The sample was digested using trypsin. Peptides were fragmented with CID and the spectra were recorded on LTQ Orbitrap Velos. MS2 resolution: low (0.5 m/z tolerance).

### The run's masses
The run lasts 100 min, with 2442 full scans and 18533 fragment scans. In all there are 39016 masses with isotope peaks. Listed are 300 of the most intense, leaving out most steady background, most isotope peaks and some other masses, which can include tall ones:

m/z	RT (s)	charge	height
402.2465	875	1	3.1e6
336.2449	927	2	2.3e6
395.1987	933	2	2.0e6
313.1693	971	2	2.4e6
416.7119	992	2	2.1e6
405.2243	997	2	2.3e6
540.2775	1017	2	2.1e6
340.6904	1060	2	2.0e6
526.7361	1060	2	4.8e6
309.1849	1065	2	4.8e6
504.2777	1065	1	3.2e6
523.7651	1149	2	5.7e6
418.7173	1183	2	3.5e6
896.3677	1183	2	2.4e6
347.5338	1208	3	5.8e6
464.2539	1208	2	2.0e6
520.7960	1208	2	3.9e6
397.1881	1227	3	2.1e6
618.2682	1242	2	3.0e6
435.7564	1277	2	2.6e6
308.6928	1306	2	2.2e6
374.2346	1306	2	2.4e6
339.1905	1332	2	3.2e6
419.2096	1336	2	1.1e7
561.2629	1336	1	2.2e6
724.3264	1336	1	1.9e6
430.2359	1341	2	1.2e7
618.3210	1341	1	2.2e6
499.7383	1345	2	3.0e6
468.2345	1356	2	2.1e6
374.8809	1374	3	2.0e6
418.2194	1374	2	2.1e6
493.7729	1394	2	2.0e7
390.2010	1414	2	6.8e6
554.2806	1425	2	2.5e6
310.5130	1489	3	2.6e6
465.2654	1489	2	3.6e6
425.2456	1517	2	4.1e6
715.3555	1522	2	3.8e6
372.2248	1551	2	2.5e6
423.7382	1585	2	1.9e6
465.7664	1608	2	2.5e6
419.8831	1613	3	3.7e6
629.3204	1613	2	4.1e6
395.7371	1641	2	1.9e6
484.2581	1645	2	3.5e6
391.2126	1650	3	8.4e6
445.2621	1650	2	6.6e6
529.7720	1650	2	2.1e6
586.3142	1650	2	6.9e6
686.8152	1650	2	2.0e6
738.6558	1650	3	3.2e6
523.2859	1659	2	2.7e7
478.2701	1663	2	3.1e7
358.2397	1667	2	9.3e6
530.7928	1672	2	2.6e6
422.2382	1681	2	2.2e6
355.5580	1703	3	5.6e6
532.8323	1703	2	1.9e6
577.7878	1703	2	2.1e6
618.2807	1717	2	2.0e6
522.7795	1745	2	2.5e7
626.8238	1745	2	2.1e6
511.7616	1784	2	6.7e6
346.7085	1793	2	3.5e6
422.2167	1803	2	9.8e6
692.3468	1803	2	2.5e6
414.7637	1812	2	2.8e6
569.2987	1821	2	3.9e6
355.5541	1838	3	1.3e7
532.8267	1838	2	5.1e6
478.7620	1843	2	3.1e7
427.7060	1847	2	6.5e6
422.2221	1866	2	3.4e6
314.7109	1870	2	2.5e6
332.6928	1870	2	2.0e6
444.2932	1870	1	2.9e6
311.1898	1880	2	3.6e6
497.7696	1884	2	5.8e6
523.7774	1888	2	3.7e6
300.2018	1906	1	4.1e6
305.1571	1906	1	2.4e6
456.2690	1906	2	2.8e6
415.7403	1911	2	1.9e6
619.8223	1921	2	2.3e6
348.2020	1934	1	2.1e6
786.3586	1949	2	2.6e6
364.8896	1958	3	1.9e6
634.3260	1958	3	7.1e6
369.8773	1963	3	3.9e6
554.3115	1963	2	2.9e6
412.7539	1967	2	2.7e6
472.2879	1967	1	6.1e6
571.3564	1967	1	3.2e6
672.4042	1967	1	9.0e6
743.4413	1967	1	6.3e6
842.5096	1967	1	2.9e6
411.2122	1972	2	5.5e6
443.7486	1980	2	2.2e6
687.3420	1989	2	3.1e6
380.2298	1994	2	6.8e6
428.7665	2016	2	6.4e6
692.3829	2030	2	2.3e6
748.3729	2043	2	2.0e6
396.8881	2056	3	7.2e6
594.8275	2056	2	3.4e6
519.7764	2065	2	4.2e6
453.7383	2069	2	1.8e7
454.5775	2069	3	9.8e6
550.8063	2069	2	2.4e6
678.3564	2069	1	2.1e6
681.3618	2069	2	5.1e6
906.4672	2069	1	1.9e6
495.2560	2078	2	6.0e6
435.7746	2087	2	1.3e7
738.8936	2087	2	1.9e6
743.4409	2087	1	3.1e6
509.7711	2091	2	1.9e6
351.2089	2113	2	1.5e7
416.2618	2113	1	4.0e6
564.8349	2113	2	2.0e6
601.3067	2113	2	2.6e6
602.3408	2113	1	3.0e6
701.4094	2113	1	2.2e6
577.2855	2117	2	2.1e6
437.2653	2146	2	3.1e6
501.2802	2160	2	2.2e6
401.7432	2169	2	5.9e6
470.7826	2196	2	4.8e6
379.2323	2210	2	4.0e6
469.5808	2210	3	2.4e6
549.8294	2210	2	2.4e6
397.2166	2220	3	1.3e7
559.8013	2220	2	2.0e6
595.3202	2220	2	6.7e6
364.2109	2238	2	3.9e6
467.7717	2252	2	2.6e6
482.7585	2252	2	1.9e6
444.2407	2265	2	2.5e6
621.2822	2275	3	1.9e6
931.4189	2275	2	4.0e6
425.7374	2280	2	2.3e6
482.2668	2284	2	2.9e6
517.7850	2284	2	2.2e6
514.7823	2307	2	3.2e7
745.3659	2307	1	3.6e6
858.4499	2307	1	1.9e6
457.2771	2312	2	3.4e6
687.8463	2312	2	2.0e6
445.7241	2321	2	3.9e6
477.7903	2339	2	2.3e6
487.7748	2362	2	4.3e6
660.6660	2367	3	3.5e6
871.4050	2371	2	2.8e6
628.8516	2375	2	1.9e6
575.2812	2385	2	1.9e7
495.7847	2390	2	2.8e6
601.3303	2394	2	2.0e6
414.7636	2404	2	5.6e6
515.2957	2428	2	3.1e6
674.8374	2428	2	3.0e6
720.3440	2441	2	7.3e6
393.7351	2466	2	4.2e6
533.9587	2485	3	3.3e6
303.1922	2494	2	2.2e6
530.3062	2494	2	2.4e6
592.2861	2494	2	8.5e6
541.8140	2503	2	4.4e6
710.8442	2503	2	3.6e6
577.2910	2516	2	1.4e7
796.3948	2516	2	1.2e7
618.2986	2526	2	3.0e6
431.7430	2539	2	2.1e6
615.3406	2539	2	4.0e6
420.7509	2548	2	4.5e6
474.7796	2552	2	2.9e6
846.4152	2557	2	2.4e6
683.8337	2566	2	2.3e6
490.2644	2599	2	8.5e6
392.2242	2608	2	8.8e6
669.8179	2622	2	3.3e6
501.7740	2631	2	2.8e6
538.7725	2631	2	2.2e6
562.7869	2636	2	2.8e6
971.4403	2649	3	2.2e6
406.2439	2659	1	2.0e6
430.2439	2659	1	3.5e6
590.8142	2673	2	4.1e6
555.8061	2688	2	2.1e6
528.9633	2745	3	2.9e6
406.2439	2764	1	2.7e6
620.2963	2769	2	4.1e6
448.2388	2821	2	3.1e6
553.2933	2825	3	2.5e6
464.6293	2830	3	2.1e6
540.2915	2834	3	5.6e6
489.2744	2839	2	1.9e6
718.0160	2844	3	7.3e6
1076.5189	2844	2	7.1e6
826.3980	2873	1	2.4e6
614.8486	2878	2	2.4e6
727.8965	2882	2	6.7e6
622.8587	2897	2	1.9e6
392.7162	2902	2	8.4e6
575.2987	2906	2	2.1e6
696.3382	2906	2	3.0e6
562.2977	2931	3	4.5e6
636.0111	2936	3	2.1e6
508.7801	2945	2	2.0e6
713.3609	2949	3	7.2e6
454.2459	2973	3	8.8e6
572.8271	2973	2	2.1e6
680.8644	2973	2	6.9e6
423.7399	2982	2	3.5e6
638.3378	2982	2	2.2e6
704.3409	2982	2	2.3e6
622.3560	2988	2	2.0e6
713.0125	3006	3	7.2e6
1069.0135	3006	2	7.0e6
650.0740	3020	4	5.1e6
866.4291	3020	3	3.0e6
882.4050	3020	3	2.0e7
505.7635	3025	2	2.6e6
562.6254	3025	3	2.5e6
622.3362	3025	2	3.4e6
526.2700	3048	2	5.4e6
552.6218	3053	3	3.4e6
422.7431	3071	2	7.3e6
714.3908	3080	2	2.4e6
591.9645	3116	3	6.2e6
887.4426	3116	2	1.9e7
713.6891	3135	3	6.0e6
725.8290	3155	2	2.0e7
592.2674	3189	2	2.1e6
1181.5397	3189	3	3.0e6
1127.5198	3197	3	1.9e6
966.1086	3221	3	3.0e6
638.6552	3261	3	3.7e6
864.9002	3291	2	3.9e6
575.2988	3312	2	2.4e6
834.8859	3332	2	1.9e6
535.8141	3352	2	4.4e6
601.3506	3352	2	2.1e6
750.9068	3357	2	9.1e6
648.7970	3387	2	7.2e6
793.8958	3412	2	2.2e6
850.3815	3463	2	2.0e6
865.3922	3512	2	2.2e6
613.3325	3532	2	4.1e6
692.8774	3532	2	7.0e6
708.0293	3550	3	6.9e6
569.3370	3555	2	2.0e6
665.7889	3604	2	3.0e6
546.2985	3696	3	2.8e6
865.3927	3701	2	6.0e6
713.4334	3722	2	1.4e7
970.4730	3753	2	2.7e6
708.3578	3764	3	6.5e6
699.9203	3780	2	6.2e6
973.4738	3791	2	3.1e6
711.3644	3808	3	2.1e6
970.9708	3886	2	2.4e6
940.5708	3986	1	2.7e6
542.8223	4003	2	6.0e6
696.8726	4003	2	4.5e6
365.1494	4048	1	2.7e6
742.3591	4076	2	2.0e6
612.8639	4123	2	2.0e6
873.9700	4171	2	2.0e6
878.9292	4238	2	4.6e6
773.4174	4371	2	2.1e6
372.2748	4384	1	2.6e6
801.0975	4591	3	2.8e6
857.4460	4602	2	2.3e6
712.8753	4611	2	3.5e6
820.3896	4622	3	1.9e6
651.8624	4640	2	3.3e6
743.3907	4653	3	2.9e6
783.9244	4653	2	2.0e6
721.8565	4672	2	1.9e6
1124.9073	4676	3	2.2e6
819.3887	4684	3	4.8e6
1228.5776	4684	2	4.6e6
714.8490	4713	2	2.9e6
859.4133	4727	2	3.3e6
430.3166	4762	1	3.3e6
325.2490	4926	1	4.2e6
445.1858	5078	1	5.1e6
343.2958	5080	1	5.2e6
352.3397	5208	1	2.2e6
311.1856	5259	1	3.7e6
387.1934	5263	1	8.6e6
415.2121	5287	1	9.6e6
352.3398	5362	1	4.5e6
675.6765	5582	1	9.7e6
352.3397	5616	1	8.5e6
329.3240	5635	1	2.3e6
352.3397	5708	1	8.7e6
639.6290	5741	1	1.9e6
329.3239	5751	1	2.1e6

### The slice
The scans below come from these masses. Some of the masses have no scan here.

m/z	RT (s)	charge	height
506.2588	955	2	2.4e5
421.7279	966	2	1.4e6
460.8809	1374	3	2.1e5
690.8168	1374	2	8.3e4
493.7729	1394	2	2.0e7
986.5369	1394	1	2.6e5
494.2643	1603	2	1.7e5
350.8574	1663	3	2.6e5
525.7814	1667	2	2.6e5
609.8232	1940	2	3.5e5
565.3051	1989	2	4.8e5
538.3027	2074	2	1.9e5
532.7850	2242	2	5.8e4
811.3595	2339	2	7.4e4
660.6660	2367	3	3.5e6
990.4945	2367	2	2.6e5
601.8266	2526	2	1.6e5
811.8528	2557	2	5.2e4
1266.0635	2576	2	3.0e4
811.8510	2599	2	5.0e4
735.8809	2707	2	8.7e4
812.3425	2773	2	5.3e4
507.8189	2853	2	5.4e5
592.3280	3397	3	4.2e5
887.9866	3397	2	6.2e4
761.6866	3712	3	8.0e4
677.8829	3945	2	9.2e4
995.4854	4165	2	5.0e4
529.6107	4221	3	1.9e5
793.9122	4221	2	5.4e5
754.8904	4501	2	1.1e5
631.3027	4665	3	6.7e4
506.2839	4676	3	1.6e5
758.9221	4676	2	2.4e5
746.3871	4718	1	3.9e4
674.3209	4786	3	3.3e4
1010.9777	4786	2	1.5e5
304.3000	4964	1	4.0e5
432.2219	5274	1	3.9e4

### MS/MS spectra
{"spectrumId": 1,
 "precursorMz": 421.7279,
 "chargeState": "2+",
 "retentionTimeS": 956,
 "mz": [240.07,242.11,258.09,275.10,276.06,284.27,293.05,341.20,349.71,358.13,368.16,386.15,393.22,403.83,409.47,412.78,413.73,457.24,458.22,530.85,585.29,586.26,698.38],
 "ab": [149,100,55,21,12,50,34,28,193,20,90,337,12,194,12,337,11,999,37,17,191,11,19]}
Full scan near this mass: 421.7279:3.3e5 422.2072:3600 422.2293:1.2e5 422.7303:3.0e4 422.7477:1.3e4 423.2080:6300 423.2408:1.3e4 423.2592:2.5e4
Match: GSLQPNAR (good, 85%)
Peak assignments: b3-H2O at 240.07, b3 at 258.09, y5(2+) at 293.05, y6(2+) at 349.71, a4 at 358.13, b4-H2O at 368.16, b4 at 386.15, precursor-H2O(2+) at 412.78, y4 at 457.24, y4 13C at 458.22, y5 at 585.29, y5 13C at 586.26

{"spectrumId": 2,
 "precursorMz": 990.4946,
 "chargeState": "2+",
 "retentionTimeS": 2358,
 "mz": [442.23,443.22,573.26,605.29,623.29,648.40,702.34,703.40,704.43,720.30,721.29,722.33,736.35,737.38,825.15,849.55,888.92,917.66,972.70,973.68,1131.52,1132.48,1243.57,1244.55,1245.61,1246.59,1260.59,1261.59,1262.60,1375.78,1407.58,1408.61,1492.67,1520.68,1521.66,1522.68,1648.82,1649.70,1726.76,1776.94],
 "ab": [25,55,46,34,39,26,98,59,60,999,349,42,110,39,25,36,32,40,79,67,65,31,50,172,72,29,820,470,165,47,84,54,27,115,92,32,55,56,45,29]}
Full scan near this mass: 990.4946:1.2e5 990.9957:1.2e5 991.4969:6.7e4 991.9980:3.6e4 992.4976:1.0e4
Match: RPSYTN[+0.9840]GPQEIYIQQGK (firm, 99%)
Peak assignments: y4-H2O at 442.23, y4-NH3 at 443.22, y5 at 573.26, b5 at 605.29, b6-H2O at 702.34, b12(2+) at 704.43, b6 at 720.30, b6 13C at 721.29, y6 at 736.35, y6 13C at 737.38, y7 at 849.55, b15(2+) at 888.92, b10 at 1131.52, b10 13C at 1132.48, y11-NH3 at 1243.57, b11 at 1244.55, b11 13C at 1245.61, y11 at 1260.59, y11 13C at 1261.59, y12 at 1375.78, b12 at 1407.58, b12 13C at 1408.61, a13 at 1492.67, b13 at 1520.68, b13 13C at 1521.66, b14 at 1648.82, b14 13C at 1649.70, y15 at 1726.76, b15 at 1776.94

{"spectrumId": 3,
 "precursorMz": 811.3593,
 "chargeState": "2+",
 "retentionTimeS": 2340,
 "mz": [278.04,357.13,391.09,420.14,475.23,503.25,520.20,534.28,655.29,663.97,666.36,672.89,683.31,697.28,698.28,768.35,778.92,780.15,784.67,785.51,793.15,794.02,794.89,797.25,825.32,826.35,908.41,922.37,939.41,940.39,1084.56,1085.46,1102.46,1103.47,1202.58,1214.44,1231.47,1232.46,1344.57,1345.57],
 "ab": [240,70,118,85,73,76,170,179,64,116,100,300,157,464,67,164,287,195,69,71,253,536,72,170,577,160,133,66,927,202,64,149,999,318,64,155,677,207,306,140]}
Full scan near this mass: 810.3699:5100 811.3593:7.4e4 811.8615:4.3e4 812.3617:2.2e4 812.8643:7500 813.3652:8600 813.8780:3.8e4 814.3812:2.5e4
Match: YNIEYNGAYNGSEK (firm, 99%)
Peak assignments: b2 at 278.04, b3 at 391.09, y4 at 420.14, b4-NH3 at 503.25, b4 at 520.20, y5 at 534.28, a5 at 655.29, y12-H2O(2+) at 663.97, b5-NH3 at 666.36, y12(2+) at 672.89, b5 at 683.31, y6 at 697.28, y6 13C at 698.28, y7 at 768.35, b6 at 797.25, y8 at 825.32, y8 13C at 826.35, b8-NH3 at 908.41, y9-NH3 at 922.37, y9 at 939.41, y9 13C at 940.39, y10-H2O at 1084.56, y10-NH3 at 1085.46, y10 at 1102.46, y10 13C at 1103.47, b10 at 1202.58, y11-NH3 at 1214.44, y11 at 1231.47, y11 13C at 1232.46, y12 at 1344.57, y12 13C at 1345.57

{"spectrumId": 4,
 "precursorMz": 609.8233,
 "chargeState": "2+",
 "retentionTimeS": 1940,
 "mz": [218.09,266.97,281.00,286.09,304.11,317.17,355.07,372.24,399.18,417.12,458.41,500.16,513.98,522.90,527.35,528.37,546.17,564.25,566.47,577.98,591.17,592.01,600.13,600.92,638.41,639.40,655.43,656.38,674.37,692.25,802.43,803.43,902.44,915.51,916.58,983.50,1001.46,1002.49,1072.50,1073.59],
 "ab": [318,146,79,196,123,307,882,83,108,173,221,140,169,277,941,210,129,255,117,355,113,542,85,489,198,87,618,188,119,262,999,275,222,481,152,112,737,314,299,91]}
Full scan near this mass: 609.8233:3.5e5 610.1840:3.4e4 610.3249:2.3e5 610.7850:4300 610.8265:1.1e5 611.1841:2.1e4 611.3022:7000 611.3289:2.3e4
Match: SSELM[+15.9949]QPIVAK (firm, 99%)
Peak assignments: y2 at 218.09, b3-H2O at 286.09, b3 at 304.11, y3 at 317.17, b4-H2O at 399.18, b4 at 417.12, y8(2+) at 458.41, y9(2+) at 522.90, y5 at 527.35, y5 13C at 528.37, b5-H2O at 546.17, b5 at 564.25, y10(2+) at 566.47, precursor-H2O(2+) at 600.92, y6-NH3 at 638.41, y6-NH3 13C at 639.40, y6 at 655.43, y6 13C at 656.38, b6 at 692.25, y7 at 802.43, y7 13C at 803.43, b8 at 902.44, y8 at 915.51, y8 13C at 916.58, b9-H2O at 983.50, b9 at 1001.46, b9 13C at 1002.49, b10 at 1072.50, b10 13C at 1073.59

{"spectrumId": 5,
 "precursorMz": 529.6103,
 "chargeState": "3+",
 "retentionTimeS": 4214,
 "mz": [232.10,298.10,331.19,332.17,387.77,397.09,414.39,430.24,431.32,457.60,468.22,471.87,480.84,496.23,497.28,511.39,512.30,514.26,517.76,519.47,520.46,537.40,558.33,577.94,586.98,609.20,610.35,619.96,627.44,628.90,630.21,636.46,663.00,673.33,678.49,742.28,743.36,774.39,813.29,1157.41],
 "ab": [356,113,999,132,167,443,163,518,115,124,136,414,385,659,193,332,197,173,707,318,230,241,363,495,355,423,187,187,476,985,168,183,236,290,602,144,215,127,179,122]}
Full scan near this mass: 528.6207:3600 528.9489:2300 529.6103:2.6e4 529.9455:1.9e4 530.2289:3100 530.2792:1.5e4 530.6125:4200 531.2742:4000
Match: EWVVIDATDQVVGR (firm, 99%)
Peak assignments: y2 at 232.10, b2-H2O at 298.10, y3 at 331.19, y7(2+) at 387.77, y8-H2O(2+) at 414.39, y4 at 430.24, y4 13C at 431.32, b8(2+) at 457.60, y9(2+) at 480.84, b4-H2O at 496.23, b4-H2O 13C at 497.28, b4 at 514.26, y10(2+) at 537.40, y5 at 558.33, y11(2+) at 586.98, b11-H2O(2+) at 619.96, b5 or y12-H2O(2+) at 627.44, b11(2+) at 628.90, y12(2+) at 636.46, y6 at 673.33, b12(2+) at 678.49, b6 at 742.28, y7 at 774.39, b7 at 813.29, b10 at 1157.41

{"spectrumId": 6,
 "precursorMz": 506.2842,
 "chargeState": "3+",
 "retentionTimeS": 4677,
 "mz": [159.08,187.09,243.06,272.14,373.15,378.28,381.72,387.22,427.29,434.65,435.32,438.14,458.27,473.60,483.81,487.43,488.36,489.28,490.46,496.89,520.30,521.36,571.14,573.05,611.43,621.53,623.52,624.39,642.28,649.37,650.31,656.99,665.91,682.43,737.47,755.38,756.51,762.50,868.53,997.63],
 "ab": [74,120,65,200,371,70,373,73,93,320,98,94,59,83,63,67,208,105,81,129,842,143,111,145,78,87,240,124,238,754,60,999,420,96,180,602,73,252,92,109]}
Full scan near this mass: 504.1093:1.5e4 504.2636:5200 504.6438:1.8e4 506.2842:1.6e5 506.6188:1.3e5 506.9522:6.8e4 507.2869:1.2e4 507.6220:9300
Match: SVAEALAILEFTPR (firm, 99%)
Peak assignments: a2 at 159.08, b2 at 187.09, y2 at 272.14, y3 at 373.15, b8(2+) at 378.28, y6(2+) at 381.72, b4 at 387.22, b9(2+) at 434.65, y7(2+) at 438.14, b5 at 458.27, y8(2+) at 473.60, y4 at 520.30, y4 13C at 521.36, b6 at 571.14, b11(2+) at 573.05, y11-H2O(2+) at 621.53, b12(2+) at 623.52, b7 at 642.28, y5 at 649.37, y5 13C at 650.31, y12-H2O(2+) at 656.99, y12(2+) at 665.91, b8-H2O at 737.47, b8 at 755.38, b8 13C at 756.51, y6 at 762.50, b9 at 868.53, b10 at 997.63

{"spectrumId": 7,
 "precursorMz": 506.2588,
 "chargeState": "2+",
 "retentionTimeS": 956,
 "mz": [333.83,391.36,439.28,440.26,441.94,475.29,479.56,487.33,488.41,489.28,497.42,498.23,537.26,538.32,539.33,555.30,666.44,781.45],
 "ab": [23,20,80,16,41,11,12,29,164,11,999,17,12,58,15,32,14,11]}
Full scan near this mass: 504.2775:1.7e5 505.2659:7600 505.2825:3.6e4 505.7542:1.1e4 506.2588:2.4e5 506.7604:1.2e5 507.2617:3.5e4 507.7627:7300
Match: ETDKVYTR (good, 95%)
Peak assignments: y5(2+) at 333.83, y3 at 439.28, y3 13C at 440.26, y7(2+) at 441.94, precursor-H2O(2+) at 497.42, y4 at 538.32, y4 13C at 539.33, b5-H2O at 555.30

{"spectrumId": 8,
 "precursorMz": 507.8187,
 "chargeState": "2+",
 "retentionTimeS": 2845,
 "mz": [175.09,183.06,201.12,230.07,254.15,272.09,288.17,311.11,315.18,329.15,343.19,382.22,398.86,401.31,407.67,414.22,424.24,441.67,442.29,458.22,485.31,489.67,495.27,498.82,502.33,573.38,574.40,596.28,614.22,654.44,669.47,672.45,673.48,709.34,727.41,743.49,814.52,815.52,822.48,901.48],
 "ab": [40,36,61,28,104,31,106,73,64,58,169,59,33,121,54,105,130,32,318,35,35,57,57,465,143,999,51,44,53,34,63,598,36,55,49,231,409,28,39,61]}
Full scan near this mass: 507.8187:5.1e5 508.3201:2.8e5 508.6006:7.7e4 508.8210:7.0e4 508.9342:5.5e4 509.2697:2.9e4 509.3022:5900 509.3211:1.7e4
Match: LSAAVATILR (firm, 99%)
Peak assignments: y1 at 175.09, b2-H2O at 183.06, b2 at 201.12, b3-H2O at 254.15, b3 at 272.09, y2 at 288.17, a4 at 315.18, b4 at 343.19, y3 at 401.31, a5 at 414.22, b5-H2O at 424.24, b5 at 442.29, b6-H2O at 495.27, precursor-H2O(2+) at 498.82, y4 at 502.33, y5 at 573.38, y5 13C at 574.40, b7-H2O at 596.28, b7 at 614.22, y6-H2O at 654.44, y6 at 672.45, y6 13C at 673.48, b8-H2O at 709.34, b8 at 727.41, y7 at 743.49, y8 at 814.52, y8 13C at 815.52, b9-H2O at 822.48, y9 at 901.48

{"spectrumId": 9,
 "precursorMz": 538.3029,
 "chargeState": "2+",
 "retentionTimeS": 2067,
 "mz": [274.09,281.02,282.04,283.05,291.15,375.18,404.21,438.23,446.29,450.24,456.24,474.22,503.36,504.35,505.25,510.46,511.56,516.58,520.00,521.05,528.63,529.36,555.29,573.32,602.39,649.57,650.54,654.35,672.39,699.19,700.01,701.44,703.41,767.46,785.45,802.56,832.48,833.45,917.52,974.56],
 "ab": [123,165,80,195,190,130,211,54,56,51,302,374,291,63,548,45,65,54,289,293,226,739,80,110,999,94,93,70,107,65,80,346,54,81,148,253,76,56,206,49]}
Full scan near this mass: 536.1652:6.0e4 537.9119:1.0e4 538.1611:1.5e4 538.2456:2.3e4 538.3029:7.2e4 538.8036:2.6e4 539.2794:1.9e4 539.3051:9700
Match: unidentified

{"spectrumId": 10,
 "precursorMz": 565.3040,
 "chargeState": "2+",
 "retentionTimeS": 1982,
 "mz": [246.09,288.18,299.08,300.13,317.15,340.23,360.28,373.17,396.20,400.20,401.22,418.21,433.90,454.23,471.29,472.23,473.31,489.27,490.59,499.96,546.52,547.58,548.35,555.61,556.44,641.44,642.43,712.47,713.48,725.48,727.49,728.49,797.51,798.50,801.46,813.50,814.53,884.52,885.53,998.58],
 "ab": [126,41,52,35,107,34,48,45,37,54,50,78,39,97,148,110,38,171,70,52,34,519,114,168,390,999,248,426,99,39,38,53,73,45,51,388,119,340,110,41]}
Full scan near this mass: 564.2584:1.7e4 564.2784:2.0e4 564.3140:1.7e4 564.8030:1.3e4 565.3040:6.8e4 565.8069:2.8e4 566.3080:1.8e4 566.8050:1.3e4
Match: MNATAPAINVK (firm, 99%)
Peak assignments: b2 at 246.09, b3-H2O at 299.08, b3 at 317.15, y3 at 360.28, b4-H2O at 400.20, b4 at 418.21, b5-H2O at 471.29, y4 at 473.31, b5 at 489.27, y10(2+) at 499.96, precursor-H2O(2+) at 556.44, y6 at 641.44, y6 13C at 642.43, y7 at 712.47, y7 13C at 713.48, y8 at 813.50, y8 13C at 814.53, y9 at 884.52, y9 13C at 885.53, y10 at 998.58

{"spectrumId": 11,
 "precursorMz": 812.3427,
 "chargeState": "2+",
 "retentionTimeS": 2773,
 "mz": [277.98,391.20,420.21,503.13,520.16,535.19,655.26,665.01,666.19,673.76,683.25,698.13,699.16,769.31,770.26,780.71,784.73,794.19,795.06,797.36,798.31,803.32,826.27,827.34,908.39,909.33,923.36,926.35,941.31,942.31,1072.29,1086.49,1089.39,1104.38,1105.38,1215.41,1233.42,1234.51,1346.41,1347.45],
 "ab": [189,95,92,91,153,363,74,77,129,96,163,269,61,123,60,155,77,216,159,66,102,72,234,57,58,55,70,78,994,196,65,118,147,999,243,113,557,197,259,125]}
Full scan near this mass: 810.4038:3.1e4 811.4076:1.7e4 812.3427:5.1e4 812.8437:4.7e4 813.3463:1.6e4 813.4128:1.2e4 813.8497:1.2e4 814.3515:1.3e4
Against scan 3, this peptide measures about 1.97 Da heavier. The peaks in common include that scan's b2, b3, b4, b5 and y4.
Match: YNIEYN[+0.9840]GAYN[+0.9840]GSEK (firm, 98%)
Peak assignments: b2 at 277.98, b3 at 391.20, y4 at 420.21, b4-NH3 at 503.13, b4 at 520.16, y5 at 535.19, a5 at 655.26, b5-NH3 at 666.19, y12(2+) at 673.76, b5 at 683.25, y6 at 698.13, y6 13C at 699.16, y7 at 769.31, b6 at 798.31, precursor-H2O(2+) at 803.32, y8 at 826.27, b8-H2O at 908.39, y9-H2O at 923.36, b8 at 926.35, y9 at 941.31, y9 13C at 942.31, b9-NH3 at 1072.29, b9 at 1089.39, y10 at 1104.38, y10 13C at 1105.38, y11-H2O at 1215.41, y11 at 1233.42, y11 13C at 1234.51, y12 at 1346.41, y12 13C at 1347.45

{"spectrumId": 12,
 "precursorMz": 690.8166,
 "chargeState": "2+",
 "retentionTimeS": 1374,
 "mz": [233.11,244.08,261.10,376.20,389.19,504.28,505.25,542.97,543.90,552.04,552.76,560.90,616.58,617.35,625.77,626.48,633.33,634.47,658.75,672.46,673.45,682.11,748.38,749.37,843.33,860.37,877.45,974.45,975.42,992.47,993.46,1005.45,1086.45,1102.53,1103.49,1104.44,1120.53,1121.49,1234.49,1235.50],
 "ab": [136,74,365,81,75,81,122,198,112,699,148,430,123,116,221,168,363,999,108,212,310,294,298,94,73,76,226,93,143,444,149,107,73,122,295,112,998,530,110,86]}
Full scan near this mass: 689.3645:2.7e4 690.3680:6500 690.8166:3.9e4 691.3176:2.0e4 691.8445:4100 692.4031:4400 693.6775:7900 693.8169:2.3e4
Match: IFQDEDKEDNK (firm, 99%)
Peak assignments: a2 at 233.11, y2 or b2 at 261.10, y3 at 376.20, b3 at 389.19, b4 at 504.28, y4 at 505.25, y9(2+) or b9(2+) at 560.90, y5 at 633.33, y10(2+) at 634.47, precursor-H2O(2+) at 682.11, y6 or b6 at 748.38, y7-NH3 at 860.37, y7 at 877.45, y8-H2O at 974.45, y8-NH3 at 975.42, y8 at 992.47, y8 13C at 993.46, b8 at 1005.45, b9-H2O or y9-H2O at 1102.53, b9-NH3 or y9-NH3 at 1103.49, y9 at 1120.53, y9 13C at 1121.49, b10 at 1234.49, b10 13C at 1235.50

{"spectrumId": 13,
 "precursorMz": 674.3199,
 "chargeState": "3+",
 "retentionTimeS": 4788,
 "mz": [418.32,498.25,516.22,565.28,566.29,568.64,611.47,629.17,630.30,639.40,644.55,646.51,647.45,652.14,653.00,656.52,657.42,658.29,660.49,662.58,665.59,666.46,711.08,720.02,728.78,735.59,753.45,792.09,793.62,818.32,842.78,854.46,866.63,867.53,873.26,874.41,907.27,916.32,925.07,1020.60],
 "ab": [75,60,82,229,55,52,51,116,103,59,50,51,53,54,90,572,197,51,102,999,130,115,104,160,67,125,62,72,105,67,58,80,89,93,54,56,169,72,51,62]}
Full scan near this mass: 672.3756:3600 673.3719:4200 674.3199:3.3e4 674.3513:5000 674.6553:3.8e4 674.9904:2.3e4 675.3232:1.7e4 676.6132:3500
Match: TAETILDEFFSTTFEGGR (firm, 99%)
Peak assignments: y4 at 418.32, b5-H2O at 498.25, b5 at 516.22, y5 at 565.28, y5 13C at 566.29, b6-H2O at 611.47, b6 at 629.17, y11(2+) at 639.40, b13-H2O(2+) at 720.02, y13(2+) at 753.45, b14-H2O(2+) at 793.62, y8 at 854.46, y16(2+) at 925.07, b9 at 1020.60

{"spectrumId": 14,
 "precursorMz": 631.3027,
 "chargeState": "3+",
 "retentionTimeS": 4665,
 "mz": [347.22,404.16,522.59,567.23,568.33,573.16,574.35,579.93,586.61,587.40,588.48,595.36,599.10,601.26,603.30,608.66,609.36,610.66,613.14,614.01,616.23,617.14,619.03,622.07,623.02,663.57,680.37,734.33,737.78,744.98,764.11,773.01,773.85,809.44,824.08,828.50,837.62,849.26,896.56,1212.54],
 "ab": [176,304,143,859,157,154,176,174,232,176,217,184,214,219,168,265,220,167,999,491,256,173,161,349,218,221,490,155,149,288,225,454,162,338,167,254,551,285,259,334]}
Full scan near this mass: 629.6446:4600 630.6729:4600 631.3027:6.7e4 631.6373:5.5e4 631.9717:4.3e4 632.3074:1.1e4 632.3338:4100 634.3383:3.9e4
Match: AFEASDIDFSELYGSLK (firm, 99%)
Peak assignments: y3 at 347.22, y4 at 404.16, y9(2+) at 522.59, y5 at 567.23, y5 13C at 568.33, y10(2+) at 579.93, b6-H2O at 603.30, b12(2+) at 663.57, y6 at 680.37, b7 at 734.33, y13(2+) at 737.78, b13(2+) at 744.98, y14(2+) at 773.01, y7 at 809.44, y15-H2O(2+) at 828.50, y15(2+) at 837.62, b8 at 849.26, y8 at 896.56, b11 at 1212.54

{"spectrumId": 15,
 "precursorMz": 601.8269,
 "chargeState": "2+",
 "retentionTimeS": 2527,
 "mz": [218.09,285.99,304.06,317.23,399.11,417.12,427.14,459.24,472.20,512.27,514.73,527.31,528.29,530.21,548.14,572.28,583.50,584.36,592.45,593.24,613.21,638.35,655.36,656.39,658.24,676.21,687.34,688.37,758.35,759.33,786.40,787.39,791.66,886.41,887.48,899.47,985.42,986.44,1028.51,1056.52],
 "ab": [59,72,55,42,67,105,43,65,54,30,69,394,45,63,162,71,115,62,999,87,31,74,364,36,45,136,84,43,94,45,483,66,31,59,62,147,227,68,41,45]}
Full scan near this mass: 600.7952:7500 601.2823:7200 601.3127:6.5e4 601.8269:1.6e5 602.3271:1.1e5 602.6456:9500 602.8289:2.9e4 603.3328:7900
Compared with scan 4, the neutral mass is about 15.99 Da lighter. Shared peaks include scan 4's b3, b4, y2, y3, y5 and y6. Moved by the same mass: scan 4's b5 to 548.14, b6 to 676.21, b8 to 886.41, b9 to 985.42, b10 to 1056.52.
Match: SSELMQPIVAK (firm, 99%)
Peak assignments: y2 at 218.09, b3-H2O at 285.99, b3 at 304.06, y3 at 317.23, b4-H2O at 399.11, b4 at 417.12, y9(2+) at 514.73, y5 at 527.31, y5 13C at 528.29, b5-H2O at 530.21, b5 at 548.14, precursor-H2O(2+) at 592.45, y6-NH3 at 638.35, y6 at 655.36, y6 13C at 656.39, b6-H2O at 658.24, b6 at 676.21, y7 at 786.40, y7 13C at 787.39, b8 at 886.41, y8 at 899.47, b9 at 985.42, b9 13C at 986.44, b10 at 1056.52

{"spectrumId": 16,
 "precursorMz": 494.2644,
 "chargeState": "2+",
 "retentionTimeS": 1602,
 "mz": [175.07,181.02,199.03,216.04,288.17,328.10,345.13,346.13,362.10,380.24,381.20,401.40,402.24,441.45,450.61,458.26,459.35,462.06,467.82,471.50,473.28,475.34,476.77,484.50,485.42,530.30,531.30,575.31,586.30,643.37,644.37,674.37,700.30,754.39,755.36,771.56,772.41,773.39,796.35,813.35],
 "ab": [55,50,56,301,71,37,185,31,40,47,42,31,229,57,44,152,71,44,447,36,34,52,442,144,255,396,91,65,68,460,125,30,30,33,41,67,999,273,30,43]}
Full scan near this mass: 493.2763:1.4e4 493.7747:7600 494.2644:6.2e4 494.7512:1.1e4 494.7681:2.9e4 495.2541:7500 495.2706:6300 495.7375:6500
Match: SQQ[+0.9840]LQNLR (firm, 99%)
Peak assignments: y1 at 175.07, b2-NH3 at 199.03, b2 at 216.04, y2 at 288.17, b3-NH3 at 328.10, b3 at 345.13, y3 at 402.24, b4 at 458.26, precursor-H2O(2+) at 485.42, y4 at 530.30, y4 13C at 531.30, b5 at 586.30, y5 at 643.37, y5 13C at 644.37, b6 at 700.30, y6-H2O at 754.39, y6-NH3 at 755.36, y6 at 772.41, y6 13C at 773.39, b7-NH3 at 796.35, b7 at 813.35

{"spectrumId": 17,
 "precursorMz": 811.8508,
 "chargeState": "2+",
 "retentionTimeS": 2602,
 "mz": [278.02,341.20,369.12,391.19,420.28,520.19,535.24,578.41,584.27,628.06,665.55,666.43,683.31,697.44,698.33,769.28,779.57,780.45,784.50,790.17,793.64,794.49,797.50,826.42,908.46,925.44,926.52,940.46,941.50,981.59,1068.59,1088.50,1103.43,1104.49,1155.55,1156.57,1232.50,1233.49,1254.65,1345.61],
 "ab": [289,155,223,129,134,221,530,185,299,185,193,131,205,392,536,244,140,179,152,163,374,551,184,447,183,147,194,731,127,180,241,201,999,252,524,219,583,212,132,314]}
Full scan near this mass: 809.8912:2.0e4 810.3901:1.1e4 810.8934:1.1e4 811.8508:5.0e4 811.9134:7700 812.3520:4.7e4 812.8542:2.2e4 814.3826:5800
Against scan 11, this peptide measures about 0.98 Da lighter. Shared peaks include scan 11's b2, b3, b4, b5, y4, y5, y6 and y8.
Match: YNIEYNGAYN[+0.9840]GSEK (firm, 98%)
Peak assignments: b2 at 278.02, b3 at 391.19, y4 at 420.28, b4 at 520.19, y5 at 535.24, b5 at 683.31, y6 at 698.33, y7 or a6 at 769.28, b6-NH3 at 780.45, b6 at 797.50, y8 at 826.42, b8-NH3 at 908.46, b8 at 925.44, y9 at 940.46, y9 13C at 941.50, b9 at 1088.50, y10 at 1103.43, y10 13C at 1104.49, y11 at 1232.50, y11 13C at 1233.49, y12 at 1345.61

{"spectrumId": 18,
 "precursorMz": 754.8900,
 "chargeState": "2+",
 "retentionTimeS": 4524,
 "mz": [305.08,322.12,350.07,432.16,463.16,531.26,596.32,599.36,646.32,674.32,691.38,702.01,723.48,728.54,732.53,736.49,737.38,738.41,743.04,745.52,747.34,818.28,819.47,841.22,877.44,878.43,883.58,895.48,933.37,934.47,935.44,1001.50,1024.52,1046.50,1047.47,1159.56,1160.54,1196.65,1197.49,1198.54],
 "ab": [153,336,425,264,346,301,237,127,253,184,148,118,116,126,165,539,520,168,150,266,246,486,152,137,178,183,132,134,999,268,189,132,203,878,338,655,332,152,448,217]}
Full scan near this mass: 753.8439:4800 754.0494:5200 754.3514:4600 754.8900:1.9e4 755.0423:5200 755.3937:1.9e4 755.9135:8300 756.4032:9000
Match: WYIIDATDVSLGR (firm, 99%)
Peak assignments: a2 at 322.12, b2 at 350.07, y4 at 432.16, b3 at 463.16, y5 at 531.26, y6 at 646.32, b5 at 691.38, y7 at 747.34, y8 at 818.28, y8 13C at 819.47, y9 at 933.37, y9 13C at 934.47, y10 at 1046.50, y10 13C at 1047.47, y11 at 1159.56, y11 13C at 1160.54

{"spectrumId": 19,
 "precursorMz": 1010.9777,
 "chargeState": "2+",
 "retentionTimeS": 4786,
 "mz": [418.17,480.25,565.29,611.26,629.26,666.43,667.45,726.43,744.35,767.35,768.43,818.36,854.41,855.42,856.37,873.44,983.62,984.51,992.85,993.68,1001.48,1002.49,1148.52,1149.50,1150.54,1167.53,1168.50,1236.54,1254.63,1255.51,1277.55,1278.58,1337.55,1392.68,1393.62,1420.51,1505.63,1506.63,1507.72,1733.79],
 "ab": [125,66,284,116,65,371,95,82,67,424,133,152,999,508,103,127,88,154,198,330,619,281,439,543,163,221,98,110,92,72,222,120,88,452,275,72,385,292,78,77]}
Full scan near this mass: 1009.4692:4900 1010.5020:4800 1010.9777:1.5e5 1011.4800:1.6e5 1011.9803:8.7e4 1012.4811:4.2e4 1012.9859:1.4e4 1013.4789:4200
Same neutral mass as scan 13, at another charge and at about the same time. Recurring here: that scan's b6, y4, y5 and y8.
Match: TAETILDEFFSTTFEGGR (firm, 99%)
Peak assignments: y4 at 418.17, y5 at 565.29, b6-H2O at 611.26, b6 at 629.26, y6 at 666.43, y6 13C at 667.45, b7-H2O at 726.43, b7 at 744.35, y7 at 767.35, y7 13C at 768.43, y8 at 854.41, y8 13C at 855.42, b8 at 873.44, y9-NH3 at 984.51, y9 at 1001.48, y10 at 1148.52, b10-H2O at 1149.50, b10-H2O 13C at 1150.54, b10 at 1167.53, b10 13C at 1168.50, b11-H2O at 1236.54, b11 at 1254.63, b11 13C at 1255.51, y11 at 1277.55, y11 13C at 1278.58, b12-H2O at 1337.55, y12 at 1392.68, y12 13C at 1393.62, y13 at 1505.63, y13 13C at 1506.63

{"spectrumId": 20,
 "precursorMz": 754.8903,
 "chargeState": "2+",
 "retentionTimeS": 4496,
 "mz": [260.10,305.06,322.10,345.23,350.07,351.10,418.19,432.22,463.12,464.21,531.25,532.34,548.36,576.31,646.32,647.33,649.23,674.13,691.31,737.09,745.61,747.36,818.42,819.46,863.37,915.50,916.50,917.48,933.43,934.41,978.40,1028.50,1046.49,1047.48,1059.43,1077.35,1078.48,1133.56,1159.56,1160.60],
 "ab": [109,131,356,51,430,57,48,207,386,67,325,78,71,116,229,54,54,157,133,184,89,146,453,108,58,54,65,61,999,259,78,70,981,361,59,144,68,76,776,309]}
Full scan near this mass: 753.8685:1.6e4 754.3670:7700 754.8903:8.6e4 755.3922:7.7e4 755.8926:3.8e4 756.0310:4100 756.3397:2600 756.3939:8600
Same precursor as scan 18 and at about the same time. The peaks in common include scan 18's y4, y5, y6, y7, y8, y9, y10 and y11.
Match: WYIIDATDVSLGR (firm, 99%)
Peak assignments: a2 at 322.10, y3 at 345.23, b2 at 350.07, b2 13C at 351.10, y4 at 432.22, b3 at 463.12, b3 13C at 464.21, y5 at 531.25, y5 13C at 532.34, a4 at 548.36, b4 at 576.31, y6 at 646.32, y6 13C at 647.33, b5 at 691.31, precursor-H2O(2+) at 745.61, y7 at 747.36, y8 at 818.42, y8 13C at 819.46, b7 at 863.37, y9-H2O at 915.50, y9-NH3 at 916.50, y9 at 933.43, y9 13C at 934.41, b8 at 978.40, y10-H2O at 1028.50, y10 at 1046.49, y10 13C at 1047.48, b9-H2O at 1059.43, b9 at 1077.35, b9 13C at 1078.48, y11 at 1159.56, y11 13C at 1160.60

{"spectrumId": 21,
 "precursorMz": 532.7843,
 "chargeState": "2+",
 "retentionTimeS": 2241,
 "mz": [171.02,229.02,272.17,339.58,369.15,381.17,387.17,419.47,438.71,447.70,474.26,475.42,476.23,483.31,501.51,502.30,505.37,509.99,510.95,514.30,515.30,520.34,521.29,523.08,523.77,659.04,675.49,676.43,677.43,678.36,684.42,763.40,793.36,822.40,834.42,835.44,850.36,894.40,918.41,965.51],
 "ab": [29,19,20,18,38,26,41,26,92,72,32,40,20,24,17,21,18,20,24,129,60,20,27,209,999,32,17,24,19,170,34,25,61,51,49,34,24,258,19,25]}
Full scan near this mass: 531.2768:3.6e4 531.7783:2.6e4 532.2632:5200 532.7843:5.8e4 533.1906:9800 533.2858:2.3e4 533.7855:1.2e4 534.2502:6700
Match: unknown

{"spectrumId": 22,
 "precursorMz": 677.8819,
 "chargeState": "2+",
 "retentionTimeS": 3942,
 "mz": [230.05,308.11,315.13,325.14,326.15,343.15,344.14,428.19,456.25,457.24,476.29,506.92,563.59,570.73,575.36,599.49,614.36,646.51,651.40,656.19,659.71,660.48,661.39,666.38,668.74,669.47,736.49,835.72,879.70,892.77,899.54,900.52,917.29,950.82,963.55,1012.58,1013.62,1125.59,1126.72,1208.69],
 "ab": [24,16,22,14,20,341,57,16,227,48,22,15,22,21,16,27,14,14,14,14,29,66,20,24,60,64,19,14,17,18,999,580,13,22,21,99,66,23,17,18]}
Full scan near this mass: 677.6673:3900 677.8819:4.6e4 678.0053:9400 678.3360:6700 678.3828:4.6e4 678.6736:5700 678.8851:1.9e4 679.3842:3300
Match: NDLIPNLVETVK (firm, 99%)
Peak assignments: b2 at 230.05, a3 at 315.13, b3-H2O at 325.14, b3-NH3 at 326.15, b3 at 343.15, b4 at 456.25, b4 13C at 457.24, y4 at 476.29, y10(2+) at 563.59, y5 at 575.36, y8 at 899.54, y8 13C at 900.52, y9 at 1012.58, y9 13C at 1013.62, y10 at 1125.59, y10 13C at 1126.72, b11 at 1208.69

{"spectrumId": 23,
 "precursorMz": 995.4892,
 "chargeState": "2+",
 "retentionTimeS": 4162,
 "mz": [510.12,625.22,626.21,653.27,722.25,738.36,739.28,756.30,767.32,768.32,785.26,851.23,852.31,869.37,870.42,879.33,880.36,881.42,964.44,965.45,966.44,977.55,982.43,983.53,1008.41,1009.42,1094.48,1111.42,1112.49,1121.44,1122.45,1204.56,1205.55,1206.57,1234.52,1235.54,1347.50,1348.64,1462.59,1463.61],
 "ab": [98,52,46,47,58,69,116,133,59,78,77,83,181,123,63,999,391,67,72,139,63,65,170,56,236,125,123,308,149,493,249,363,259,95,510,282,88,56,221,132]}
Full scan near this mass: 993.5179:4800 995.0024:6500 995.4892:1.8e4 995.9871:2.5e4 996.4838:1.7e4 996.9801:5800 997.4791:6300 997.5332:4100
Match: N[+0.9840]LEDVDVPVGAIDVSQYR (good, 85%)
Peak assignments: y6 at 767.32, b7-H2O at 768.32, b9-H2O at 964.44, b9-NH3 at 965.45, b9-NH3 13C at 966.44, b9 at 982.43, b9 13C at 983.53, y9 at 1008.41, y9 13C at 1009.42, y11 at 1204.56

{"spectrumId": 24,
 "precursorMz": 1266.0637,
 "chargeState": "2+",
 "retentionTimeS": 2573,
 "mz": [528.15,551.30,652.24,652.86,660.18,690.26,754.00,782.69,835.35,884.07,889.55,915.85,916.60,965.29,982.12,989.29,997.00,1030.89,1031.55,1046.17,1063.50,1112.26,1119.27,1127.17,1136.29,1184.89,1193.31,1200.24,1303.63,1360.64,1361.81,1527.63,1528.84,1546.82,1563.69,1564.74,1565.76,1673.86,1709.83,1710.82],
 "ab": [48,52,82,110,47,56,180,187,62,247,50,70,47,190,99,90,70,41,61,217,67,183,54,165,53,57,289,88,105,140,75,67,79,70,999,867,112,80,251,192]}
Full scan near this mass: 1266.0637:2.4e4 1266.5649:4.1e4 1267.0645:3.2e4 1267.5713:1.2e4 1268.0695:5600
Match: no confident match

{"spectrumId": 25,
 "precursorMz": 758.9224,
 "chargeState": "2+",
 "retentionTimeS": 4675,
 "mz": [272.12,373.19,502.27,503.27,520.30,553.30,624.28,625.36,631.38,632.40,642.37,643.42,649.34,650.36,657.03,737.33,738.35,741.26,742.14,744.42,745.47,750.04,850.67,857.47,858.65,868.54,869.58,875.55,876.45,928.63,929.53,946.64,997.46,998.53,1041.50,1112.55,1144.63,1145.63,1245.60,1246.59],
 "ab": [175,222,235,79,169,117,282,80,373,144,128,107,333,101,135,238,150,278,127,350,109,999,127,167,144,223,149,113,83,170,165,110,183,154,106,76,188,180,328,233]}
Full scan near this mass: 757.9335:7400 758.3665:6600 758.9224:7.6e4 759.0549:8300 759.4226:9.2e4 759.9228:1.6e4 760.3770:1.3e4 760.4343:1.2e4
Same neutral mass as scan 6, at another charge and at about the same time. Recurring here: that scan's b7, b9, b10, y2, y3, y4 and y5.
Match: SVAEALAILEFTPR (good, 90%)
Peak assignments: y2 at 272.12, y3 at 373.19, y4-H2O at 502.27, y4 at 520.30, b6-H2O at 553.30, b7-H2O at 624.28, b7-H2O 13C at 625.36, y5-H2O at 631.38, y5-H2O 13C at 632.40, b7 at 642.37, y5 at 649.34, y5 13C at 650.36, y12-H2O(2+) at 657.03, b8-H2O at 737.33, y6-H2O at 744.42, y6-H2O 13C at 745.47, precursor-H2O(2+) at 750.04, y7-H2O at 857.47, b9 at 868.54, b9 13C at 869.58, y7 at 875.55, y8 at 946.64, b10 at 997.46, y10-H2O at 1112.55, b11 at 1144.63, b12 at 1245.60, b12 13C at 1246.59

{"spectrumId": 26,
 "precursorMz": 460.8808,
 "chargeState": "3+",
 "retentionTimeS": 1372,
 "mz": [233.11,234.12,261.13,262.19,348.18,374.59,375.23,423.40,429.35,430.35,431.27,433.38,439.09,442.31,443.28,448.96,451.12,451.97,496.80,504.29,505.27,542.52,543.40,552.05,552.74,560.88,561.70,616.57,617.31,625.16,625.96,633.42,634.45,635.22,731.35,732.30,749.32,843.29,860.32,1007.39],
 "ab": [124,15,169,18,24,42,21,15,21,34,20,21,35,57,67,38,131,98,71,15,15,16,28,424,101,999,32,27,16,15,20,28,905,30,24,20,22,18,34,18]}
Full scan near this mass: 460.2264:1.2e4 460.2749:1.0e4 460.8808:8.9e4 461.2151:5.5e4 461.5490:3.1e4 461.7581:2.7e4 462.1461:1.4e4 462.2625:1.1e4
Match: IFQDEDKEDNK (firm, 99%)
Peak assignments: a2 at 233.11, y2 or b2 at 261.13, y8(2+) at 496.80, b4 at 504.29, b9-H2O(2+) or y9-H2O(2+) at 552.05, y9(2+) or b9(2+) at 560.88, y10(2+) at 634.45

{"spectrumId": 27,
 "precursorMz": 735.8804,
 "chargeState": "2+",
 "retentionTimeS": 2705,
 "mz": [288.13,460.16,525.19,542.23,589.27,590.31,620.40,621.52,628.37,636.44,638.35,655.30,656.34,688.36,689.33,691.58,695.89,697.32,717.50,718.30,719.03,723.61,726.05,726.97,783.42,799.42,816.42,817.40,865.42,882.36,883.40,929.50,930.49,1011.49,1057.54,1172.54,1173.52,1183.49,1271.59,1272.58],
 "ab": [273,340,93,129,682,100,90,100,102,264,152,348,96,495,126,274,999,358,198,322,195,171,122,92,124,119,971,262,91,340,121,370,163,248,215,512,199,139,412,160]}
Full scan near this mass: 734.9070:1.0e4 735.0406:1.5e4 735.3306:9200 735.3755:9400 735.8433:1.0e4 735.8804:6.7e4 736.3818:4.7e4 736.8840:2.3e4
Match: AQVDQIQVEGDLR (firm, 99%)
Peak assignments: y2 at 288.13, y4 at 460.16, b5-NH3 at 525.19, b5 at 542.23, y5 at 589.27, y5 13C at 590.31, y11(2+) at 636.44, b6-NH3 at 638.35, b6 at 655.30, b6 13C at 656.34, y6 at 688.36, y6 13C at 689.33, b7 at 783.42, y7-NH3 at 799.42, y7 at 816.42, y7 13C at 817.40, b8-NH3 at 865.42, b8 at 882.36, b8 13C at 883.40, y8 at 929.50, y8 13C at 930.49, b9 at 1011.49, y9 at 1057.54, y10 at 1172.54, y10 13C at 1173.52, b11 at 1183.49, y11 at 1271.59, y11 13C at 1272.58

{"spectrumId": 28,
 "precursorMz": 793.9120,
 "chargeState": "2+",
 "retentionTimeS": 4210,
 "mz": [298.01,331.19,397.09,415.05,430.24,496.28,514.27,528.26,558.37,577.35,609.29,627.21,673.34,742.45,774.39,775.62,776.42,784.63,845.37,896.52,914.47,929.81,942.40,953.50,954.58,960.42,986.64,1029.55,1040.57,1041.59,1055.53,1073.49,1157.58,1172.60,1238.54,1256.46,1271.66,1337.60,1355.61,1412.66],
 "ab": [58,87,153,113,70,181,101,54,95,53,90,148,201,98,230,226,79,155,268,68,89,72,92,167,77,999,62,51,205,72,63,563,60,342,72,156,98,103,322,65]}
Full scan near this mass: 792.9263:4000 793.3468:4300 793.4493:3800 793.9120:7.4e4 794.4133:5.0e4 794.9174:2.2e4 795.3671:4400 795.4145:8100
The same neutral mass as scan 5, in a different charge state and at about the same time. Shared peaks include scan 5's b4, b6, b10, y3, y4, y5, y6 and y7.
Match: EWVVIDATDQVVGR (firm, 99%)
Peak assignments: b2-H2O at 298.01, y3 at 331.19, b3-H2O at 397.09, b3 at 415.05, y4 at 430.24, b4-H2O at 496.28, b4 at 514.27, y10-H2O(2+) at 528.26, y5 at 558.37, b5-H2O at 609.29, b5 at 627.21, y6 at 673.34, b6 at 742.45, y7 at 774.39, precursor-H2O(2+) at 784.63, y8 at 845.37, b8-H2O at 896.52, b8 at 914.47, y9-H2O at 942.40, y9 at 960.42, b9 at 1029.55, y10-H2O at 1055.53, y10 at 1073.49, b10 at 1157.58, y11 at 1172.60, b11-H2O at 1238.54, b11 at 1256.46, y12 at 1271.66, b12-H2O at 1337.60, b12 at 1355.61, b13 at 1412.66

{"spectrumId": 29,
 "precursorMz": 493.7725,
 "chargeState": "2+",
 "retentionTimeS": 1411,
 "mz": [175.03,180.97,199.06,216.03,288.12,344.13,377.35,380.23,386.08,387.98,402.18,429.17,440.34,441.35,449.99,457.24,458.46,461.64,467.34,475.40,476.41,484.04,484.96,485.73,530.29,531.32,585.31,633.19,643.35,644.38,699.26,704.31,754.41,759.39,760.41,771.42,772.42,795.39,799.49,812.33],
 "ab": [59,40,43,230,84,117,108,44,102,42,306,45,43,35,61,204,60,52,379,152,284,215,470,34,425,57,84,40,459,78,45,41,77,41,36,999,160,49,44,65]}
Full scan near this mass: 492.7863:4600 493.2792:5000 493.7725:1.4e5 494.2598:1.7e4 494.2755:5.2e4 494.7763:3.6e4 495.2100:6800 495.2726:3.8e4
Compared with scan 16, this peptide measures about 0.98 Da lighter. Recurring here: scan 16's b2, y1, y2, y3, y4 and y5.
Match: SQQLQNLR (firm, 99%)
Peak assignments: y1 at 175.03, b2-NH3 at 199.06, b2 at 216.03, y2 at 288.12, b3 at 344.13, y6(2+) at 386.08, y3 at 402.18, a4 at 429.17, b4 at 457.24, precursor-H2O(2+) at 484.96, y4 at 530.29, y4 13C at 531.32, b5 at 585.31, y5 at 643.35, y5 13C at 644.38, b6 at 699.26, y6-NH3 at 754.41, y6 at 771.42, y6 13C at 772.42, b7-NH3 at 795.39, b7 at 812.33

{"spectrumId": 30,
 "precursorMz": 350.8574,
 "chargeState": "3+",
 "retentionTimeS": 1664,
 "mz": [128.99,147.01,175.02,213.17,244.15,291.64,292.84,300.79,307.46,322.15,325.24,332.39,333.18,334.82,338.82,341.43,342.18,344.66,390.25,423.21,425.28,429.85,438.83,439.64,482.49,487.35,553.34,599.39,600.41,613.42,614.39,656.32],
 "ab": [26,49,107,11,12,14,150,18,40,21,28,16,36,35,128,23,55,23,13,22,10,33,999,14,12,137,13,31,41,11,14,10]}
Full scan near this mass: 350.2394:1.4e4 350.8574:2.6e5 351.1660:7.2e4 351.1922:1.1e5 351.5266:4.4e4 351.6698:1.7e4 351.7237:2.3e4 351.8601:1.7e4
Match: SSPDKLTFR (firm, 99%)
Peak assignments: a2 at 147.01, y1 or b2 at 175.02, y7(3+) at 292.84, y2 at 322.15, y3 at 423.21, y7(2+) or b8(2+) at 438.83

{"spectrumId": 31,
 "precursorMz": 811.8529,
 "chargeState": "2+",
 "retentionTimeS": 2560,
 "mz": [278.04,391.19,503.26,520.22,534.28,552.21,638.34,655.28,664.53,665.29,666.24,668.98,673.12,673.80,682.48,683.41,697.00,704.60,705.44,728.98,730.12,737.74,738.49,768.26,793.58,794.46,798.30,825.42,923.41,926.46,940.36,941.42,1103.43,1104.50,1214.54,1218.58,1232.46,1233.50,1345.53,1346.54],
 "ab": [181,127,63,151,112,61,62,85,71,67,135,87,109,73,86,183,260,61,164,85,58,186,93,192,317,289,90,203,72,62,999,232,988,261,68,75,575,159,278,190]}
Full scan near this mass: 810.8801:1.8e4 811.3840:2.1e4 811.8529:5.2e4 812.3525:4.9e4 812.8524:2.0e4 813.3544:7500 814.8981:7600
The same precursor as scan 17. A modification may sit on another residue here, which would move the fragments between the two sites. The peaks in common include that scan's b2, b3, b4, b5, y9, y10, y11 and y12.
Match: YNIEYN[+0.9840]GAYNGSEK (firm, 99%)
Peak assignments: b2 at 278.04, b3 at 391.19, b4-NH3 at 503.26, b4 at 520.22, y5 at 534.28, y10(2+) at 552.21, a5 at 655.28, b5-NH3 at 666.24, y12(2+) at 673.12, b5 at 683.41, y7 at 768.26, b6 at 798.30, y8 at 825.42, y9-NH3 at 923.41, b8 at 926.46, y9 at 940.36, y9 13C at 941.42, y10 at 1103.43, y10 13C at 1104.50, y11-H2O at 1214.54, y11 at 1232.46, y11 13C at 1233.50, y12 at 1345.53, y12 13C at 1346.54

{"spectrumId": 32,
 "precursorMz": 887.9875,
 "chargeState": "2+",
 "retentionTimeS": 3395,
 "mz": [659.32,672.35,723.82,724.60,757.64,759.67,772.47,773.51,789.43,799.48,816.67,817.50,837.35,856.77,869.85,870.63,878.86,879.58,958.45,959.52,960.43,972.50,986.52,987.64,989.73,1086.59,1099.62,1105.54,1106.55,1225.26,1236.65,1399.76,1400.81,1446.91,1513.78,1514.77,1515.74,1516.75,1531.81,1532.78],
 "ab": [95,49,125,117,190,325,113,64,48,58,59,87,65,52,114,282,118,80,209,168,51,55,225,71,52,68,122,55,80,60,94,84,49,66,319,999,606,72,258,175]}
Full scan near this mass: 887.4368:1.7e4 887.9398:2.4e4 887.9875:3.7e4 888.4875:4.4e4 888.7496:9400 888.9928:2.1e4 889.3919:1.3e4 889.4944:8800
Match: QEAPIHISNLSLIDPK (good, 90%)
Peak assignments: b6-NH3 at 659.32, y6 at 672.35, y13(2+) at 723.82, y14(2+) at 759.67, b7-NH3 at 772.47, b7-NH3 13C at 773.51, b7 at 789.43, precursor-H2O(2+) at 878.86, b9-H2O at 972.50, y9 at 986.52, y9 13C at 987.64, b10-NH3 at 1086.59, y10 at 1099.62, y11 at 1236.65, b13-NH3 at 1399.76, b13-NH3 13C at 1400.81, y13 at 1446.91, b14-H2O at 1513.78, b14-NH3 at 1514.77, b14-NH3 13C at 1515.74, b14 at 1531.81, b14 13C at 1532.78

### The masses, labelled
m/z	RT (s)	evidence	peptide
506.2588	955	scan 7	ETDKVYTR
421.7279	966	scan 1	GSLQPNAR
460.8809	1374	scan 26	IFQDEDKEDNK
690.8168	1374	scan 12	IFQDEDKEDNK
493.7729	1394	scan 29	SQQLQNLR
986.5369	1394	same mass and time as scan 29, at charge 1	SQQLQNLR
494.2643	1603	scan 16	SQQ[+0.9840]LQNLR
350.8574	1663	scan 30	SSPDKLTFR
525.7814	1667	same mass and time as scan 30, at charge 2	SSPDKLTFR
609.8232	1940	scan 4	SSELM[+15.9949]QPIVAK
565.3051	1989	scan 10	MNATAPAINVK
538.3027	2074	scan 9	unassigned
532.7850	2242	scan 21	unassigned
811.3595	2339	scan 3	YNIEYNGAYNGSEK
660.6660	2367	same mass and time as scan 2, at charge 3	RPSYTN[+0.9840]GPQEIYIQQGK
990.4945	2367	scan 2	RPSYTN[+0.9840]GPQEIYIQQGK
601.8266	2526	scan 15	SSELMQPIVAK
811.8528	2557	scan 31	YNIEYN[+0.9840]GAYNGSEK
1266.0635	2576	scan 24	unassigned
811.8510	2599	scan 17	YNIEYNGAYN[+0.9840]GSEK
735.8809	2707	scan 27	AQVDQIQVEGDLR
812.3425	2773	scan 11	YNIEYN[+0.9840]GAYN[+0.9840]GSEK
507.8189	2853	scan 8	LSAAVATILR
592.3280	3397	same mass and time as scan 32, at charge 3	QEAPIHISNLSLIDPK
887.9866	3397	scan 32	QEAPIHISNLSLIDPK
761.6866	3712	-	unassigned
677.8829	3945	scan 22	NDLIPNLVETVK
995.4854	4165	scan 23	N[+0.9840]LEDVDVPVGAIDVSQYR
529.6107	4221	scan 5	EWVVIDATDQVVGR
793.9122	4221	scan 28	EWVVIDATDQVVGR
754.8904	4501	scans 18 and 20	WYIIDATDVSLGR
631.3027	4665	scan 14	AFEASDIDFSELYGSLK
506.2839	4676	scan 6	SVAEALAILEFTPR
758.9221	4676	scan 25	SVAEALAILEFTPR
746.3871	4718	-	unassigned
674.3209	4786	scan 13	TAETILDEFFSTTFEGGR
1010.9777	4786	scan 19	TAETILDEFFSTTFEGGR
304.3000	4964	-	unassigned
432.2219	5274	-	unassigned